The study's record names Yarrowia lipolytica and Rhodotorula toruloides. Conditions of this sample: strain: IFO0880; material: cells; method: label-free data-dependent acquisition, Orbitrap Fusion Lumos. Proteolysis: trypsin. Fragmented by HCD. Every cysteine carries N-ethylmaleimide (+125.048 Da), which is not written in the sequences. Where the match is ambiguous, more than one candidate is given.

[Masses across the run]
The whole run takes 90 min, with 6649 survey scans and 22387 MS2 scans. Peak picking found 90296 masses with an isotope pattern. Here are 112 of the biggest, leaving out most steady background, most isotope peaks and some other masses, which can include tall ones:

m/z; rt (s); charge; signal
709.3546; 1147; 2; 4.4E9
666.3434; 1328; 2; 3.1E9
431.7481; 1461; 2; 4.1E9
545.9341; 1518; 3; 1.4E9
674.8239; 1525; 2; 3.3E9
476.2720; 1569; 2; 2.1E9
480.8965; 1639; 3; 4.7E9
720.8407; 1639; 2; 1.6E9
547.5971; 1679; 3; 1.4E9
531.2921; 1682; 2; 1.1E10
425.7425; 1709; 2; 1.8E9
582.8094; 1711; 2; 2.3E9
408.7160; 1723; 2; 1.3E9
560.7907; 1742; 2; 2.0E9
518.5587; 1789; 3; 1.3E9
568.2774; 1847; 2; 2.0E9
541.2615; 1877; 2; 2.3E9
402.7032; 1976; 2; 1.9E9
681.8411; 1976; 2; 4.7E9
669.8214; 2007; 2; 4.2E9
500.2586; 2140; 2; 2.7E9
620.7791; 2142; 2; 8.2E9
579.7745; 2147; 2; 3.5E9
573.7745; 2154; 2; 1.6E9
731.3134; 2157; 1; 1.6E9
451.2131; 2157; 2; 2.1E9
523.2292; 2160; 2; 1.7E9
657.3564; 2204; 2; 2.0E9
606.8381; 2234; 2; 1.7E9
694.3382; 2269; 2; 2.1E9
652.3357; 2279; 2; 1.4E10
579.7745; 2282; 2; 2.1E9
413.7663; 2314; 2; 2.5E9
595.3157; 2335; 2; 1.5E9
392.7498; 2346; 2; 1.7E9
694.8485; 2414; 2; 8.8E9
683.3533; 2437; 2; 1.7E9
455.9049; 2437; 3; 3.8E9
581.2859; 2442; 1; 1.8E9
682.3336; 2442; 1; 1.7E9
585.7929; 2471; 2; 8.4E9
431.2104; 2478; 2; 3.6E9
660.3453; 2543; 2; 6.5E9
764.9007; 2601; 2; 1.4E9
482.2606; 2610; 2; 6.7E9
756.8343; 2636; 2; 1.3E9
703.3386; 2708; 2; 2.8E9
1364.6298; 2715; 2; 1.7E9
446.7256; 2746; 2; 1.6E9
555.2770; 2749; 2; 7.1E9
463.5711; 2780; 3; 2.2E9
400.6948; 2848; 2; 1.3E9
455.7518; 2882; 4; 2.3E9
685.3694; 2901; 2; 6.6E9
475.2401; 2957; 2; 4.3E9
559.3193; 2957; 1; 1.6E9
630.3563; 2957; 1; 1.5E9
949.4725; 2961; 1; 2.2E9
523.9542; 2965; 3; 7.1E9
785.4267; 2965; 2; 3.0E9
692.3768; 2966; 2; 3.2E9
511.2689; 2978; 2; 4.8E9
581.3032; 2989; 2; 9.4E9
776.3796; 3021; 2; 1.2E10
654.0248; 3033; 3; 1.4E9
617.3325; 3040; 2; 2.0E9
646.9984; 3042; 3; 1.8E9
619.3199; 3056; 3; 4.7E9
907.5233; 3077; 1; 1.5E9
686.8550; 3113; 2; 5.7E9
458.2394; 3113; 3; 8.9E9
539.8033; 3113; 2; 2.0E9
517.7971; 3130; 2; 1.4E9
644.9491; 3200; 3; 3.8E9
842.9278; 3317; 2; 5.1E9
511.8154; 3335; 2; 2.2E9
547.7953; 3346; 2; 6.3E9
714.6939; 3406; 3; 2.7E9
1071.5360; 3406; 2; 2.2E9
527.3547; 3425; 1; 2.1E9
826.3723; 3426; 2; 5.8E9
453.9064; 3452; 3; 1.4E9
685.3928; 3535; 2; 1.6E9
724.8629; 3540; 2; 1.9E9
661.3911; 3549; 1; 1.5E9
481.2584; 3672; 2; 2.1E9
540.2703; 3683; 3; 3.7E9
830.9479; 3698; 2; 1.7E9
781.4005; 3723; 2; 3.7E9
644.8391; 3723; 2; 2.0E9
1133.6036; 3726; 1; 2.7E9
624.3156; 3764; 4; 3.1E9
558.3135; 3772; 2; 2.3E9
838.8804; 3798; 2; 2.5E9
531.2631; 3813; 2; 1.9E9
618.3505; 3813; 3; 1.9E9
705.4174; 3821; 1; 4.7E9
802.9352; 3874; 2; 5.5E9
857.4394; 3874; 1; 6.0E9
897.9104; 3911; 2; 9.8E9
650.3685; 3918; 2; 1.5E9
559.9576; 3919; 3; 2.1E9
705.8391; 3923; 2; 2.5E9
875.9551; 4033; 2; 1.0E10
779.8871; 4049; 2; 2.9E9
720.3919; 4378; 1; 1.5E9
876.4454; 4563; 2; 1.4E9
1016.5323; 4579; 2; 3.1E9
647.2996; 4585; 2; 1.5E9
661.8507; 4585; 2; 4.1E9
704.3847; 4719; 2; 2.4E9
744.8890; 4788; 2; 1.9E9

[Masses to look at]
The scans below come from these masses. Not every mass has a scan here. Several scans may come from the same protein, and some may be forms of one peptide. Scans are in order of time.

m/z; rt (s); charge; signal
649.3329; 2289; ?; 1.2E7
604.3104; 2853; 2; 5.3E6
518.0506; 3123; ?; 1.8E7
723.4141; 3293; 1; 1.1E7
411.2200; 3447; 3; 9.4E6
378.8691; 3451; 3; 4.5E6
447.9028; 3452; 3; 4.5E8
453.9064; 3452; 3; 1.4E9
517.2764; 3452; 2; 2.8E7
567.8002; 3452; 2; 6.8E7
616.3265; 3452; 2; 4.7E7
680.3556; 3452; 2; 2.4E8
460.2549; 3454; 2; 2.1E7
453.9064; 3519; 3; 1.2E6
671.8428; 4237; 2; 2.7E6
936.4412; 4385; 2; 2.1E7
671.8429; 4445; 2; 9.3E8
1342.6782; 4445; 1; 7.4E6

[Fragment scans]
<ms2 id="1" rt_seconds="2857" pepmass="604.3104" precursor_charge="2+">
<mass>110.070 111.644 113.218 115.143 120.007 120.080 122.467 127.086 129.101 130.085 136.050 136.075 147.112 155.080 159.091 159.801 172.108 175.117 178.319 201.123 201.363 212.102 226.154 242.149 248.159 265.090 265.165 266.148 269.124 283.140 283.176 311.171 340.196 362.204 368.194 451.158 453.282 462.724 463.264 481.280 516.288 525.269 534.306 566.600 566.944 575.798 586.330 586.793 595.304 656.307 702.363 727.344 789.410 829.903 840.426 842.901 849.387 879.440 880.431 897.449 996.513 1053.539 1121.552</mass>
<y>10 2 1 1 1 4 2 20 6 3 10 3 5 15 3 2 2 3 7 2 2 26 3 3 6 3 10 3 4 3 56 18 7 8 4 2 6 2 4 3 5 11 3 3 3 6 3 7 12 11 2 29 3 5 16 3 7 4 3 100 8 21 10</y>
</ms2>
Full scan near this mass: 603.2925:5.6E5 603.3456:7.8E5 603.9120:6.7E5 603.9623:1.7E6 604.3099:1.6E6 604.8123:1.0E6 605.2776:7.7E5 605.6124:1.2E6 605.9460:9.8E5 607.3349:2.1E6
Assigned peaks: 147.112 y1 +K | 248.159 y2 +T | 362.204 y3 +N | 525.269 y4 +Y | 656.307 y5 +M | 727.344 y6 +A | 840.426 y7 +L | 897.449 y8 +G | 996.513 y9 +V | 1053.539 y10 +G | 575.798 y11(2+) +P | 155.080 b2 +GP | 212.102 b3 +G | 311.171 b4 +V | 368.194 b5 +G | 481.280 b6 +L | 129.101 y1-H2O | 130.085 y1-NH3 | 879.440 y8-H2O | 880.431 y8-NH3 | 463.264 b6-H2O | 534.306 b7-H2O | 127.086 a2 | 283.176 a4 | 340.196 a5 | 453.282 a6 | 595.304 precursor-H2O(2+) | 242.149 internal-GLA | 136.075 immonium Y
Match: GPGVGLAMYNTK
Estimated confidence: confident
From: isocitrate dehydrogenase (NADP(+)) (FGENESH: predicted gene_15.66, A0A0K3CMN9)

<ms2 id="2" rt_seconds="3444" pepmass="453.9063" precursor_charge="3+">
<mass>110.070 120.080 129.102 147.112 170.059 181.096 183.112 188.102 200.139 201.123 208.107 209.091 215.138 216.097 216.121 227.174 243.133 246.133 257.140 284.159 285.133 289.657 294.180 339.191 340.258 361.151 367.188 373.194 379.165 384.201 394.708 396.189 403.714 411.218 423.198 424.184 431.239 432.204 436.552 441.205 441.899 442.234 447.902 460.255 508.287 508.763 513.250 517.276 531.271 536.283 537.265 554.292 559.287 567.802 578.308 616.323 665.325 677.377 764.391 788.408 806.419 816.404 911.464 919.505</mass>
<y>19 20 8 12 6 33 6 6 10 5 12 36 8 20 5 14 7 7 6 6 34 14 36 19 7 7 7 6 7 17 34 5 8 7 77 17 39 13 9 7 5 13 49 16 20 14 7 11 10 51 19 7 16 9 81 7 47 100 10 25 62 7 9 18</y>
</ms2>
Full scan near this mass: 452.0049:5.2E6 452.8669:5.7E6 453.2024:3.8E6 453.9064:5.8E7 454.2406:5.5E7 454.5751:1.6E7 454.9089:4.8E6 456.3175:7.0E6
Assigned peaks: 147.112 y1 +K | 294.180 y2 +F | 431.239 y3 +H | 216.121 y3(2+) | 578.308 y4 +F | 289.657 y4(2+) | 677.377 y5 +V | 339.191 y5(2+) | 806.419 y6 +E | 403.714 y6(2+) | 919.505 y7 +L | 460.255 y7(2+) | 517.276 y8(2+) +N | 567.802 y9(2+) +T | 616.323 y10(2+) +P | 411.218 y10(3+) | 441.205 b4 | 554.292 b5 +L | 129.102 y1-H2O | 788.408 y6-H2O | 394.708 y6-H2O(2+) | 508.763 y8-NH3(2+) | 559.287 y9-NH3(2+) | 208.107 b2-H2O | 209.091 b2-NH3 | 423.198 b4-H2O | 424.184 b4-NH3 | 536.283 b5-H2O | 537.265 b5-NH3 | 665.325 b6-H2O | 764.391 b7-H2O | 911.464 b8-H2O | 447.902 precursor-H2O(3+) | 188.102 internal-TN-CO | 215.138 internal-LE-CO | 216.097 internal-TN | 243.133 internal-LE | 257.140 internal-FH-CO | 285.133 internal-FH | 384.201 internal-VFH | 432.204 internal-FHF | 531.271 internal-VFHF | 110.070 immonium H | 120.080 immonium F
Match: QPTNLEVFHFK
Estimated confidence: confident
From: isocitrate dehydrogenase (NADP(+)) (FGENESH: predicted gene_15.66, A0A0K3CMN9)

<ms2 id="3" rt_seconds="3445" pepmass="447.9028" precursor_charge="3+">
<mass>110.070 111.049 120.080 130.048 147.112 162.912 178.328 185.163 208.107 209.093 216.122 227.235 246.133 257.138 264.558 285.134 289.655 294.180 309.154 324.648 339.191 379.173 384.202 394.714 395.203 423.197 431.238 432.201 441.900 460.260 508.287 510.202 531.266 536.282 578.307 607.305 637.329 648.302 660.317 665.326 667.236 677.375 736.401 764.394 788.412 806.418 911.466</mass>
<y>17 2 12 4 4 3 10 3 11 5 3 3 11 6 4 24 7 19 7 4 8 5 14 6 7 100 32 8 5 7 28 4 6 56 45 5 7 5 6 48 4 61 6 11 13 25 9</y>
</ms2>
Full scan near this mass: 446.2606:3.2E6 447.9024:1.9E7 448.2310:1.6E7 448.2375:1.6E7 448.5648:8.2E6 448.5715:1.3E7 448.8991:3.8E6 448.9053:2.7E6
Against scan 2, this peptide measures about 18.01 Da lighter. Shared peaks include scan 2's y3, y3(2+), y4, y4(2+), y5, y5(2+), y6 and y7(2+). Moved by the same mass: that scan's b4 to 423.197, b5 to 536.282.
Assigned peaks: 147.112 y1 +K | 294.180 y2 +F | 431.238 y3 +H | 216.122 y3(2+) | 578.307 y4 +F | 289.655 y4(2+) | 677.375 y5 +V | 339.191 y5(2+) | 806.418 y6 +E | 460.260 y7(2+) +L | 309.154 b3 +QPT[Dehydrated] | 423.197 b4 +N | 536.282 b5 +L | 665.326 b6 +E | 764.394 b7 +V | 911.466 b8 +F | 788.412 y6-H2O | 395.203 y6-NH3(2+) | 208.107 b2-H2O | 209.093 b2-NH3 | 648.302 b6-NH3 | 508.287 a5 | 637.329 a6 | 736.401 a7 | 441.900 precursor-H2O(3+) | 257.138 internal-FH-CO | 285.134 internal-FH | 384.202 internal-VFH | 432.201 internal-FHF | 531.266 internal-VFHF | 110.070 immonium H | 120.080 immonium F
Match: QPT[Dehydrated]NLEVFHFK
Estimated confidence: leaning
Other contenders: QPTNLE[Dehydrated]VFHFK, doubtful
From: isocitrate dehydrogenase (NADP(+)) (FGENESH: predicted gene_15.66, A0A0K3CMN9)

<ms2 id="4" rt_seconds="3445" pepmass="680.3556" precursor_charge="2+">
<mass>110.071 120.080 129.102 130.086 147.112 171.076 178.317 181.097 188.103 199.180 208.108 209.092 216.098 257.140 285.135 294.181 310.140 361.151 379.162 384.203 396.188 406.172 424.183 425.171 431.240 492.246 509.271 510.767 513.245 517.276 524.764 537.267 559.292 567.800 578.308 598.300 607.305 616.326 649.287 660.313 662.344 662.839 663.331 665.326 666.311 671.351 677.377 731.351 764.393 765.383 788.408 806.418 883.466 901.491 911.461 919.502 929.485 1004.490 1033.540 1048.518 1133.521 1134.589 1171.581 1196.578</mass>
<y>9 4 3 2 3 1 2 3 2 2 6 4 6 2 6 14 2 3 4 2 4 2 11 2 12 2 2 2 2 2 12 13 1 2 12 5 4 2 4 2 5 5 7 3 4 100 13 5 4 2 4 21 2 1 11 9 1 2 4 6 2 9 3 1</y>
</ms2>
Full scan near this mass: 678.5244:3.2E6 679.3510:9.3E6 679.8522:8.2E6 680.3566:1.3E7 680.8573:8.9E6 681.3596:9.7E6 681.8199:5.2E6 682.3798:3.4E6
Same neutral mass as scan 2, at another charge and at about the same time. Shared peaks include that scan's y3, y4, y5, y6, y7, y8(2+), y9(2+) and y10(2+).
Assigned peaks: 147.112 y1 +K | 294.181 y2 +F | 431.240 y3 +H | 578.308 y4 +F | 677.377 y5 +V | 806.418 y6 +E | 919.502 y7 +L | 1033.540 y8 +N | 517.276 y8(2+) | 1134.589 y9 +T | 567.800 y9(2+) | 616.326 y10(2+) +P | 607.305 b10(2+) | 129.102 y1-H2O | 130.086 y1-NH3 | 788.408 y6-H2O | 901.491 y7-H2O | 559.292 y9-NH3(2+) | 208.108 b2-H2O | 209.092 b2-NH3 | 310.140 b3-NH3 | 424.183 b4-NH3 | 537.267 b5-NH3 | 665.326 b6-H2O | 666.311 b6-NH3 | 764.393 b7-H2O | 765.383 b7-NH3 | 911.461 b8-H2O | 1048.518 b9-H2O | 524.764 b9-H2O(2+) | 1196.578 b10-NH3 | 598.300 b10-H2O(2+) | 671.351 precursor-H2O(2+) | 188.103 internal-TN-CO | 216.098 internal-TN | 257.140 internal-FH-CO | 285.135 internal-FH | 384.203 internal-VFH | 513.245 internal-EVFH | 110.071 immonium H | 120.080 immonium F
Match: QPTNLEVFHFK
Estimated confidence: confident
From: isocitrate dehydrogenase (NADP(+)) (FGENESH: predicted gene_15.66, A0A0K3CMN9)

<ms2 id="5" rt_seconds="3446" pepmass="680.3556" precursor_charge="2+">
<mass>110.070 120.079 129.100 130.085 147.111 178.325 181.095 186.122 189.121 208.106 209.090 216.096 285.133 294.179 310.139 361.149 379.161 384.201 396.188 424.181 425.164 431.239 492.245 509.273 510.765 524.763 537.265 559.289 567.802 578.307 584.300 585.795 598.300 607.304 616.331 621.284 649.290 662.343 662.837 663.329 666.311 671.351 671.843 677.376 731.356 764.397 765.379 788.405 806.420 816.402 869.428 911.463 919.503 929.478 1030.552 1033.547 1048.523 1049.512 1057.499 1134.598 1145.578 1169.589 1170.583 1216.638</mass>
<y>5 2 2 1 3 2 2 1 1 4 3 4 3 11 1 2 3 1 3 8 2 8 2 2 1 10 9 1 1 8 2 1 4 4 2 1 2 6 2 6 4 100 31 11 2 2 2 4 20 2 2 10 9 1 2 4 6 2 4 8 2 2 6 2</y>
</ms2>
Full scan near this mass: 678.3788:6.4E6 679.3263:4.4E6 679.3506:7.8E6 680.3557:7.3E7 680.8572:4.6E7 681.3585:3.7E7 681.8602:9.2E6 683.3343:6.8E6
Same precursor as scan 4 and at about the same time. Shared peaks include that scan's y4, y5, y6, y7, y8, y9, y9(2+) and y10(2+).
Assigned peaks: 147.111 y1 +K | 294.179 y2 +F | 431.239 y3 +H | 578.307 y4 +F | 677.376 y5 +V | 806.420 y6 +E | 919.503 y7 +L | 1033.547 y8 +N | 1134.598 y9 +T | 567.802 y9(2+) | 616.331 y10(2+) +P | 929.478 b8 | 607.304 b10(2+) +HF | 130.085 y1-NH3 | 788.405 y6-H2O | 559.289 y9-NH3(2+) | 208.106 b2-H2O | 209.090 b2-NH3 | 310.139 b3-NH3 | 424.181 b4-NH3 | 537.265 b5-NH3 | 666.311 b6-NH3 | 764.397 b7-H2O | 765.379 b7-NH3 | 911.463 b8-H2O | 1048.523 b9-H2O | 1049.512 b9-NH3 | 524.763 b9-H2O(2+) | 598.300 b10-H2O(2+) | 671.351 precursor-H2O(2+) | 671.843 precursor-NH3(2+) | 216.096 internal-TN | 285.133 internal-FH | 384.201 internal-VFH | 110.070 immonium H | 120.079 immonium F
Match: QPTNLEVFHFK
Estimated confidence: confident
From: isocitrate dehydrogenase (NADP(+)) (FGENESH: predicted gene_15.66, A0A0K3CMN9)

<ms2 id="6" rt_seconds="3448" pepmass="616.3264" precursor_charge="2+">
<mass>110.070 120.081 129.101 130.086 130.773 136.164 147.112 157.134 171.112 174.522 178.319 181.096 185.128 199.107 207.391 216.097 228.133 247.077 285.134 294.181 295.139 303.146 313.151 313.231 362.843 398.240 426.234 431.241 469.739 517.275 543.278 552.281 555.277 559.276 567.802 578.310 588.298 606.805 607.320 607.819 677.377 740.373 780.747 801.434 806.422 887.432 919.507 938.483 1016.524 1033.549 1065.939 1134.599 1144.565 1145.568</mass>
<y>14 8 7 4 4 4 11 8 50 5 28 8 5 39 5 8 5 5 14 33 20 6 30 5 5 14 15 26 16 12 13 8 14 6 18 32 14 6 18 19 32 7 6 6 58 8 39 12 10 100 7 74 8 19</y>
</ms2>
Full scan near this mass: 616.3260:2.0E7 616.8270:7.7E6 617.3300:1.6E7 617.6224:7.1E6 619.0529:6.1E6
Against scan 4, this peptide measures about 128.06 Da lighter. The two peak together, so the shorter may have broken off the longer in the ion source. The peaks in common include scan 4's y4, y5, y6, y7, y8, y8(2+), y9 and y9(2+). Shifted by that mass, divided by the ion's charge: scan 4's b10(2+) to 543.278 (b9(2+) here).
Assigned peaks: 147.112 y1 +K | 294.181 y2 +F | 431.241 y3 +H | 578.310 y4 +F | 677.377 y5 +V | 806.422 y6 +E | 919.507 y7 +L | 1033.549 y8 +N | 517.275 y8(2+) | 1134.599 y9 +T | 567.802 y9(2+) | 199.107 b2 +PT | 313.151 b3 +N | 426.234 b4 +L | 555.277 b5 +E | 938.483 b8 +VFH | 469.739 b8(2+) | 543.278 b9(2+) +F | 129.101 y1-H2O | 130.086 y1-NH3 | 1016.524 y8-NH3 | 181.096 b2-H2O | 295.139 b3-H2O | 171.112 a2 | 398.240 a4 | 607.320 precursor-H2O(2+) | 607.819 precursor-NH3(2+) | 216.097 internal-TN | 228.133 internal-NL | 285.134 internal-FH | 110.070 immonium H | 120.081 immonium F
Match: PTNLEVFHFK
Estimated confidence: confident
From: isocitrate dehydrogenase (NADP(+)) (FGENESH: predicted gene_15.66, A0A0K3CMN9)

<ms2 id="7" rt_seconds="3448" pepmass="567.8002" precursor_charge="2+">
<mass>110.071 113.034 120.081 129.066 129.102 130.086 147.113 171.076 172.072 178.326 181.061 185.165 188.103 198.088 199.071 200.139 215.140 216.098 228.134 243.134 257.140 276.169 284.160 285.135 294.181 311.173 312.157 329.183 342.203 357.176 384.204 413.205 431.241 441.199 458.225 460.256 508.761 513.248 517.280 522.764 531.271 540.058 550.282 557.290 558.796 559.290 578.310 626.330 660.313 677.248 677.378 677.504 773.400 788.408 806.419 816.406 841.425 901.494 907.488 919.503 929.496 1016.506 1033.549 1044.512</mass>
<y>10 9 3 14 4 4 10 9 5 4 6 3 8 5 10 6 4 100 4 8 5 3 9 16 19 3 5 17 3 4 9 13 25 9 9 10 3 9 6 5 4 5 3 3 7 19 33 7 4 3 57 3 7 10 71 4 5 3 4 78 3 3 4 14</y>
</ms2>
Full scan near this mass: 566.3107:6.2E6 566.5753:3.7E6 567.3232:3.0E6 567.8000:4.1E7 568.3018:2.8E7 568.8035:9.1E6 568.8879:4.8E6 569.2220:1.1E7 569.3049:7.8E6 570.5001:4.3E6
Compared with scan 6, this peptide measures about 97.05 Da lighter. The two peak together, so the shorter may have broken off the longer in the ion source. Shared peaks include that scan's y2, y3, y4, y5, y6, y7, y8 and y8(2+). Moved by the same mass: scan 6's b3 to 216.098 (b2 here), b4 to 329.183 (b3 here), b5 to 458.225 (b4 here), b8 to 841.425 (b7 here).
Assigned peaks: 147.113 y1 +K | 294.181 y2 +F | 431.241 y3 +H | 578.310 y4 +F | 677.378 y5 +V | 806.419 y6 +E | 919.503 y7 +L | 460.256 y7(2+) | 1033.549 y8 +N | 517.280 y8(2+) | 216.098 b2 +TN | 329.183 b3 +L | 458.225 b4 +E | 557.290 b5 +V | 841.425 b7 +FH | 129.102 y1-H2O | 130.086 y1-NH3 | 276.169 y2-H2O | 788.408 y6-H2O | 901.494 y7-H2O | 508.761 y8-NH3(2+) | 198.088 b2-H2O | 199.071 b2-NH3 | 311.173 b3-H2O | 312.157 b3-NH3 | 441.199 b4-NH3 | 188.103 a2 | 558.796 precursor-H2O(2+) | 559.290 precursor-NH3(2+) | 200.139 internal-NL-CO | 215.140 internal-LE-CO | 228.134 internal-NL | 243.134 internal-LE | 257.140 internal-FH-CO | 285.135 internal-FH | 342.203 internal-LEV | 357.176 internal-NLE | 384.204 internal-VFH | 513.248 internal-EVFH | 531.271 internal-VFHF | 110.071 immonium H | 120.081 immonium F
Match: TNLEVFHFK
Estimated confidence: confident
From: isocitrate dehydrogenase (NADP(+)) (FGENESH: predicted gene_15.66, A0A0K3CMN9)

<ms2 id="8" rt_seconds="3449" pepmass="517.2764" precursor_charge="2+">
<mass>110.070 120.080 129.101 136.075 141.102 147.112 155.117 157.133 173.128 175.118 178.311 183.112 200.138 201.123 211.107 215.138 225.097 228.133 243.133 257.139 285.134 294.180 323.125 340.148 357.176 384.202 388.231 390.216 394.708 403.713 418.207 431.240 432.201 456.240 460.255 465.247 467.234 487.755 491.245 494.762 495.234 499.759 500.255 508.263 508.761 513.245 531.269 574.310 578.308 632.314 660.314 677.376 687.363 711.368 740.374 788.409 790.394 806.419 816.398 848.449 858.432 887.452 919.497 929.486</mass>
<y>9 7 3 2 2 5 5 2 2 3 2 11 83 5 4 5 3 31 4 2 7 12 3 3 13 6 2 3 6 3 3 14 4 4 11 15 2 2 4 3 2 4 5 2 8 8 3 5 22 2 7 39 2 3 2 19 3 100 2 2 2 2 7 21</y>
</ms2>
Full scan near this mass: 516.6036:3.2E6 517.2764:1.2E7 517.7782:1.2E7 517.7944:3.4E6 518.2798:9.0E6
Against scan 7, the neutral mass is about 101.05 Da lighter. The two peak together, so the shorter may have broken off the longer in the ion source. The peaks in common include scan 7's y1, y2, y3, y4, y5, y6, y7 and y7(2+). Moved by the same mass: scan 7's b3 to 228.133 (b2 here), b4 to 357.176 (b3 here), b5 to 456.240 (b4 here), b7 to 740.374 (b6 here).
Assigned peaks: 147.112 y1 +K | 294.180 y2 +F | 431.240 y3 +H | 578.308 y4 +F | 677.376 y5 +V | 806.419 y6 +E | 403.713 y6(2+) | 919.497 y7 +L | 460.255 y7(2+) | 228.133 b2 +NL | 357.176 b3 +E | 456.240 b4 +V | 740.374 b6 +FH | 129.101 y1-H2O | 788.409 y6-H2O | 394.708 y6-H2O(2+) | 211.107 b2-NH3 | 340.148 b3-NH3 | 200.138 a2 | 508.761 precursor-NH3(2+) | 215.138 internal-LE-CO | 243.133 internal-LE | 257.139 internal-FH-CO | 285.134 internal-FH | 384.202 internal-VFH | 432.201 internal-FHF | 513.245 internal-EVFH | 531.269 internal-VFHF | 110.070 immonium H | 120.080 immonium F
Match: NLEVFHFK
Estimated confidence: confident
From: isocitrate dehydrogenase (NADP(+)) (FGENESH: predicted gene_15.66, A0A0K3CMN9)

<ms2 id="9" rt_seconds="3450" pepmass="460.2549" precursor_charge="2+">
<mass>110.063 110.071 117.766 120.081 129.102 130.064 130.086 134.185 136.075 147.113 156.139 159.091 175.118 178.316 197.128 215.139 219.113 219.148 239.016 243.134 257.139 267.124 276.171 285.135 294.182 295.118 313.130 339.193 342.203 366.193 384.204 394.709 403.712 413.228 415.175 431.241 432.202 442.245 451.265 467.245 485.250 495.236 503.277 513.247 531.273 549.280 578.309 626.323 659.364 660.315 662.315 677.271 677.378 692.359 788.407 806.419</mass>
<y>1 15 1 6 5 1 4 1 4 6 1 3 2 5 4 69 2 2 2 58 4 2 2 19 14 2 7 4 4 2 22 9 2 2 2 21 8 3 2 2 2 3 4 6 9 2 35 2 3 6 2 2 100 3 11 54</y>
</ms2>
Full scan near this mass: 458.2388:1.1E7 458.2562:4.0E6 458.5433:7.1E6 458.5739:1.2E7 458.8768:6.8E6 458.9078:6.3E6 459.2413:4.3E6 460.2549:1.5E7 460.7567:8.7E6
Against scan 8, the neutral mass is about 114.04 Da lighter. The two peak together, so the shorter may have broken off the longer in the ion source. Recurring here: that scan's y1, y2, y3, y4, y5, y6 and y6(2+). Moved by the same mass: scan 8's b3 to 243.134 (b2 here), b4 to 342.203 (b3 here).
Assigned peaks: 147.113 y1 +K | 294.182 y2 +F | 431.241 y3 +H | 578.309 y4 +F | 677.378 y5 +V | 339.193 y5(2+) | 806.419 y6 +E | 403.712 y6(2+) | 243.134 b2 +LE | 342.203 b3 +V | 129.102 y1-H2O | 130.086 y1-NH3 | 276.171 y2-H2O | 413.228 y3-H2O | 788.407 y6-H2O | 394.709 y6-H2O(2+) | 215.139 a2 | 257.139 internal-FH-CO | 285.135 internal-FH | 384.204 internal-VFH | 432.202 internal-FHF | 513.247 internal-EVFH | 531.273 internal-VFHF | 110.071 immonium H | 120.081 immonium F
Match: LEVFHFK
Estimated confidence: confident
From: isocitrate dehydrogenase (NADP(+)) (FGENESH: predicted gene_15.66, A0A0K3CMN9)

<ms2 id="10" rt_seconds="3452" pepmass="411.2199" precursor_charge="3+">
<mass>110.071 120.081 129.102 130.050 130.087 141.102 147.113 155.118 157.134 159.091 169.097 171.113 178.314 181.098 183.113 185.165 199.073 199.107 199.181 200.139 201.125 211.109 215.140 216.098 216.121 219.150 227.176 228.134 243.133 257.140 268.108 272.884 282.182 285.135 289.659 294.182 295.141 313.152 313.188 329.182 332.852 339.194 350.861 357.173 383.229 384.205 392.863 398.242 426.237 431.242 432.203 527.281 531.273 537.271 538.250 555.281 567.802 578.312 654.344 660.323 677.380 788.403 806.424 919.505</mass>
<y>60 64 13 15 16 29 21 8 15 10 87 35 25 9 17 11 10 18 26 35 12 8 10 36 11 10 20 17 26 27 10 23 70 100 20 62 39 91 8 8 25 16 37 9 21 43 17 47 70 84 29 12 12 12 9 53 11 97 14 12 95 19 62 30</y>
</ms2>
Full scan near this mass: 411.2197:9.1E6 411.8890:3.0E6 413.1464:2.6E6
The same neutral mass as scan 6, in a different charge state and at about the same time. Shared peaks include that scan's y1, y2, y3, y4, y5, y6, y7 and y9(2+).
Assigned peaks: 147.113 y1 +K | 294.182 y2 +F | 431.242 y3 +H | 216.121 y3(2+) | 578.312 y4 +F | 289.659 y4(2+) | 677.380 y5 +V | 339.194 y5(2+) | 806.424 y6 +E | 919.505 y7 +L | 567.802 y9(2+) +TN | 199.107 b2 +PT | 313.152 b3 +N | 426.237 b4 +L | 555.281 b5 +E | 654.344 b6 +V | 129.102 y1-H2O | 130.087 y1-NH3 | 788.403 y6-H2O | 181.098 b2-H2O | 295.141 b3-H2O | 537.271 b5-H2O | 538.250 b5-NH3 | 171.113 a2 | 398.242 a4 | 527.281 a5 | 200.139 internal-NL-CO | 215.140 internal-LE-CO | 216.098 internal-TN | 228.134 internal-NL | 243.133 internal-LE | 257.140 internal-FH-CO | 285.135 internal-FH | 329.182 internal-TNL | 384.205 internal-VFH | 432.203 internal-FHF | 531.273 internal-VFHF | 110.071 immonium H | 120.081 immonium F
Match: PTNLEVFHFK
Estimated confidence: confident
From: isocitrate dehydrogenase (NADP(+)) (FGENESH: predicted gene_15.66, A0A0K3CMN9)

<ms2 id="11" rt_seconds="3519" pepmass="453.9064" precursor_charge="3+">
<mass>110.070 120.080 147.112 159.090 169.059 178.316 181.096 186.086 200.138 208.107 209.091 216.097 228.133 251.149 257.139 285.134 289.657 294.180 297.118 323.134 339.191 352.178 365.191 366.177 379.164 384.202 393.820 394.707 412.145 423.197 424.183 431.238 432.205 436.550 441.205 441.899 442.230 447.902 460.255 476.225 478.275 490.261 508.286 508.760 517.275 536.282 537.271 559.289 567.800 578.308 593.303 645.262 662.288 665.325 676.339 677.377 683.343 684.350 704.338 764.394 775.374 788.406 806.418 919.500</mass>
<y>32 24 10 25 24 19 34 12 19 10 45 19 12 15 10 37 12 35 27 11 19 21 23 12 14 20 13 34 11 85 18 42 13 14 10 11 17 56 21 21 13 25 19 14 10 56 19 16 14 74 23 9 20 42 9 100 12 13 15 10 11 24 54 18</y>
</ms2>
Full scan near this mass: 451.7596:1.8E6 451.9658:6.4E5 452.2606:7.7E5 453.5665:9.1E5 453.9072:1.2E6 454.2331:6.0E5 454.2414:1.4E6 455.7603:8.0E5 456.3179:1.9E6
Same precursor as scan 2. Recurring here: scan 2's y4(2+), y5, y5(2+), y6, y7, y7(2+), y8(2+) and y9(2+).
Assigned peaks: 147.112 y1 +K | 294.180 y2 +F | 431.238 y3 +H | 578.308 y4 +F | 289.657 y4(2+) | 677.377 y5 +V | 339.191 y5(2+) | 806.418 y6 +E | 919.500 y7 +L | 460.255 y7(2+) | 517.275 y8(2+) +N | 567.800 y9(2+) +T | 441.205 b4 | 788.406 y6-H2O | 394.707 y6-H2O(2+) | 508.760 y8-NH3(2+) | 559.289 y9-NH3(2+) | 208.107 b2-H2O | 209.091 b2-NH3 | 423.197 b4-H2O | 424.183 b4-NH3 | 536.282 b5-H2O | 537.271 b5-NH3 | 665.325 b6-H2O | 764.394 b7-H2O | 447.902 precursor-H2O(3+) | 200.138 internal-NL-CO | 216.097 internal-TN | 228.133 internal-NL | 257.139 internal-FH-CO | 285.134 internal-FH | 384.202 internal-VFH | 432.205 internal-FHF | 110.070 immonium H | 120.080 immonium F
Match: QPTNLEVFHFK
Estimated confidence: confident
From: isocitrate dehydrogenase (NADP(+)) (FGENESH: predicted gene_15.66, A0A0K3CMN9)

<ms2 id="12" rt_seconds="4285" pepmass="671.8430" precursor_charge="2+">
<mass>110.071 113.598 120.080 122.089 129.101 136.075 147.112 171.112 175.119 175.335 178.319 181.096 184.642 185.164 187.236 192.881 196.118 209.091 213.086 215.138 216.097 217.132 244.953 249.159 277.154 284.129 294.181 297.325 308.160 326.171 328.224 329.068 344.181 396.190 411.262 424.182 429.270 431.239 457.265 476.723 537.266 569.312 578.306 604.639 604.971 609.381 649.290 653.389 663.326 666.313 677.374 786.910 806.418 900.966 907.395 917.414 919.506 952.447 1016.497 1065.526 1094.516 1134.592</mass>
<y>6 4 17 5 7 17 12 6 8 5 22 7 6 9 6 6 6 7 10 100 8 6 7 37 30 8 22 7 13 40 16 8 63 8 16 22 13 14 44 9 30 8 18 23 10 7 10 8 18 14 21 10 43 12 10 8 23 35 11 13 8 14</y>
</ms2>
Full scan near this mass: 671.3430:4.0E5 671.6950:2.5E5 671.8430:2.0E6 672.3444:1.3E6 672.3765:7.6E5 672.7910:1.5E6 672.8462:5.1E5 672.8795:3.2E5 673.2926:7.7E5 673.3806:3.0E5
Relative to scan 4, this peptide measures about 17.03 Da lighter. Shared peaks include that scan's y1, y2, y3, y4, y5, y6, y7 and y9.
Assigned peaks: 147.112 y1 +K | 294.181 y2 +F | 431.239 y3 +H | 578.306 y4 +F | 677.374 y5 +V | 806.418 y6 +E | 919.506 y7 +L | 1134.592 y9 +TN | 209.091 b2 +[Gln->pyro-Glu]-QP | 424.182 b4 +TN | 537.266 b5 +L | 666.313 b6 +E | 129.101 y1-H2O | 277.154 y2-NH3 | 181.096 a2 | 396.190 a4 | 663.326 precursor-NH3(2+) | 110.071 immonium H | 120.080 immonium F
Match: [Gln->pyro-Glu]-QPTNLEVFHFK
Estimated confidence: confident
From: isocitrate dehydrogenase (NADP(+)) (FGENESH: predicted gene_15.66, A0A0K3CMN9)

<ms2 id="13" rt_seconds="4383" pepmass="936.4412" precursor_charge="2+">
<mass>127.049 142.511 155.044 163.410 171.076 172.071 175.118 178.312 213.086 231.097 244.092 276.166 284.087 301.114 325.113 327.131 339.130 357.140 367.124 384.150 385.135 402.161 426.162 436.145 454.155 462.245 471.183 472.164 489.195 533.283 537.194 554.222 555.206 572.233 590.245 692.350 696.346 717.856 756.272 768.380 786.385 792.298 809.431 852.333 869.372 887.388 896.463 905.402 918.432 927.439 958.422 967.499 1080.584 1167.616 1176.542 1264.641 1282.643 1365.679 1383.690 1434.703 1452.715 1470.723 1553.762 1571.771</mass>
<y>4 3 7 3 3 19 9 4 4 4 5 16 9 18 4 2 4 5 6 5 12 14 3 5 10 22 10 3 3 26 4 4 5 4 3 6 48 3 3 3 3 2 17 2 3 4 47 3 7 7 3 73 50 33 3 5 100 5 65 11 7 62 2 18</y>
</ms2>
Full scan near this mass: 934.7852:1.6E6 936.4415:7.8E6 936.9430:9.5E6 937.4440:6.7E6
Assigned peaks: 175.118 y1 +R | 276.166 y2 +T | 462.245 y3 +W | 533.283 y4 +A | 696.346 y5 +Y | 809.431 y6 +I | 896.463 y7 +S | 967.499 y8 +A | 1080.584 y9 +I | 1167.616 y10 +S | 1282.643 y11 +N[Deamidated] | 1383.690 y12 +T | 692.350 y12(2+) | 1470.723 y13 +S | 1571.771 y14 +T | 786.385 y14(2+) | 172.071 b2 +GN | 301.114 b3 +E | 402.161 b4 +T | 489.195 b5 +S | 590.245 b6 +T | 792.298 b8 +N[Deamidated]S | 1176.542 b12 | 1264.641 y11-H2O | 1365.679 y12-H2O | 1452.715 y13-H2O | 1553.762 y14-H2O | 155.044 b2-NH3 | 284.087 b3-NH3 | 384.150 b4-H2O | 385.135 b4-NH3 | 471.183 b5-H2O | 472.164 b5-NH3 | 572.233 b6-H2O | 927.439 precursor-H2O(2+) | 213.086 internal-ET-H2O | 231.097 internal-ET | 244.092 internal-NE
Match: GNETSTN[Deamidated]SIASIYAWTR
Estimated confidence: confident
From: isocitrate dehydrogenase (NADP(+)) (FGENESH: predicted gene_15.66, A0A0K3CMN9)

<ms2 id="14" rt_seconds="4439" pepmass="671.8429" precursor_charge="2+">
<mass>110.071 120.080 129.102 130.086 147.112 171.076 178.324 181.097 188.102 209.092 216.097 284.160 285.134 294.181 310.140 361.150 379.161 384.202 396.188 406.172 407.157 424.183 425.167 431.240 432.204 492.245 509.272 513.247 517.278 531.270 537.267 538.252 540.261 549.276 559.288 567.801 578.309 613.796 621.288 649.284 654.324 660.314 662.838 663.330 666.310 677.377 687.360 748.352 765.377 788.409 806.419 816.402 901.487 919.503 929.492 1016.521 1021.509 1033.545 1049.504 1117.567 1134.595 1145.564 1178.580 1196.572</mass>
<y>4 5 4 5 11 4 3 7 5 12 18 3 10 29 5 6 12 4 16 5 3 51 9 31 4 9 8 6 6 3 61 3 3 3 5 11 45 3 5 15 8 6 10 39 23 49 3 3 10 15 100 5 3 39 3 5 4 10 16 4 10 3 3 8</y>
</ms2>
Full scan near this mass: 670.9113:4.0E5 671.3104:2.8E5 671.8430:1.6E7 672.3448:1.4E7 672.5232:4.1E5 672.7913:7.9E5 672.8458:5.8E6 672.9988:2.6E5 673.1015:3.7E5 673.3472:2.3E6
The same precursor as scan 12, but 3 min later. Recurring here: scan 12's y1, y2, y3, y4, y5, y6, y7 and y9.
Assigned peaks: 147.112 y1 +K | 294.181 y2 +F | 431.240 y3 +H | 578.309 y4 +F | 677.377 y5 +V | 806.419 y6 +E | 919.503 y7 +L | 1033.545 y8 +N | 517.278 y8(2+) | 1134.595 y9 +T | 567.801 y9(2+) | 209.092 b2 +[Gln->pyro-Glu]-QP | 310.140 b3 +T | 424.183 b4 +N | 537.267 b5 +L | 666.310 b6 +E | 765.377 b7 +V | 1049.504 b9 +FH | 1196.572 b10 +F | 129.102 y1-H2O | 130.086 y1-NH3 | 788.409 y6-H2O | 901.487 y7-H2O | 1016.521 y8-NH3 | 1117.567 y9-NH3 | 559.288 y9-NH3(2+) | 406.172 b4-H2O | 407.157 b4-NH3 | 649.284 b6-NH3 | 748.352 b7-NH3 | 181.097 a2 | 396.188 a4 | 509.272 a5 | 1021.509 a9 | 662.838 precursor-H2O(2+) | 663.330 precursor-NH3(2+) | 188.102 internal-TN-CO | 216.097 internal-TN | 285.134 internal-FH | 384.202 internal-VFH | 432.204 internal-FHF | 513.247 internal-EVFH | 531.270 internal-VFHF | 110.071 immonium H | 120.080 immonium F
Match: [Gln->pyro-Glu]-QPTNLEVFHFK
Estimated confidence: confident
From: isocitrate dehydrogenase (NADP(+)) (FGENESH: predicted gene_15.66, A0A0K3CMN9)

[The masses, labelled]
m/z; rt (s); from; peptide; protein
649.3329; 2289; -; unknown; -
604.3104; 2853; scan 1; GPGVGLAMYNTK; isocitrate dehydrogenase (NADP(+)) (A0A0K3CMN9)
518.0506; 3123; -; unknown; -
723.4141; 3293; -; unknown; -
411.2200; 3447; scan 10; PTNLEVFHFK; isocitrate dehydrogenase (NADP(+)) (A0A0K3CMN9)
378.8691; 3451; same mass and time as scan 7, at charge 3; TNLEVFHFK; isocitrate dehydrogenase (NADP(+)) (A0A0K3CMN9)
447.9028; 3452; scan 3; QPT[Dehydrated]NLEVFHFK (site uncertain); isocitrate dehydrogenase (NADP(+)) (A0A0K3CMN9)
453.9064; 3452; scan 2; QPTNLEVFHFK; isocitrate dehydrogenase (NADP(+)) (A0A0K3CMN9)
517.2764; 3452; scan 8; NLEVFHFK; isocitrate dehydrogenase (NADP(+)) (A0A0K3CMN9)
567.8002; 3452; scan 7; TNLEVFHFK; isocitrate dehydrogenase (NADP(+)) (A0A0K3CMN9)
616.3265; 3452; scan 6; PTNLEVFHFK; isocitrate dehydrogenase (NADP(+)) (A0A0K3CMN9)
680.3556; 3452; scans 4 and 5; QPTNLEVFHFK; isocitrate dehydrogenase (NADP(+)) (A0A0K3CMN9)
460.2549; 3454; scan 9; LEVFHFK; isocitrate dehydrogenase (NADP(+)) (A0A0K3CMN9)
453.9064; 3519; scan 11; QPTNLEVFHFK; isocitrate dehydrogenase (NADP(+)) (A0A0K3CMN9)
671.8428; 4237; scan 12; [Gln->pyro-Glu]-QPTNLEVFHFK; isocitrate dehydrogenase (NADP(+)) (A0A0K3CMN9)
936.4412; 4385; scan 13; GNETSTN[Deamidated]SIASIYAWTR; isocitrate dehydrogenase (NADP(+)) (A0A0K3CMN9)
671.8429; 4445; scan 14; [Gln->pyro-Glu]-QPTNLEVFHFK; isocitrate dehydrogenase (NADP(+)) (A0A0K3CMN9)
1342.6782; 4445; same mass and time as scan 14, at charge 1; [Gln->pyro-Glu]-QPTNLEVFHFK; isocitrate dehydrogenase (NADP(+)) (A0A0K3CMN9)

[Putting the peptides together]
- Scans 1, 2, 3, 4, 5, 6, 7, 8, 9, 10, 11, 12, 13 and 14: 7 peptides of isocitrate dehydrogenase (NADP(+)) (FGENESH: predicted gene_15.66, A0A0K3CMN9). These scans cover residues 270-292 and 428-444 of its 522 residues.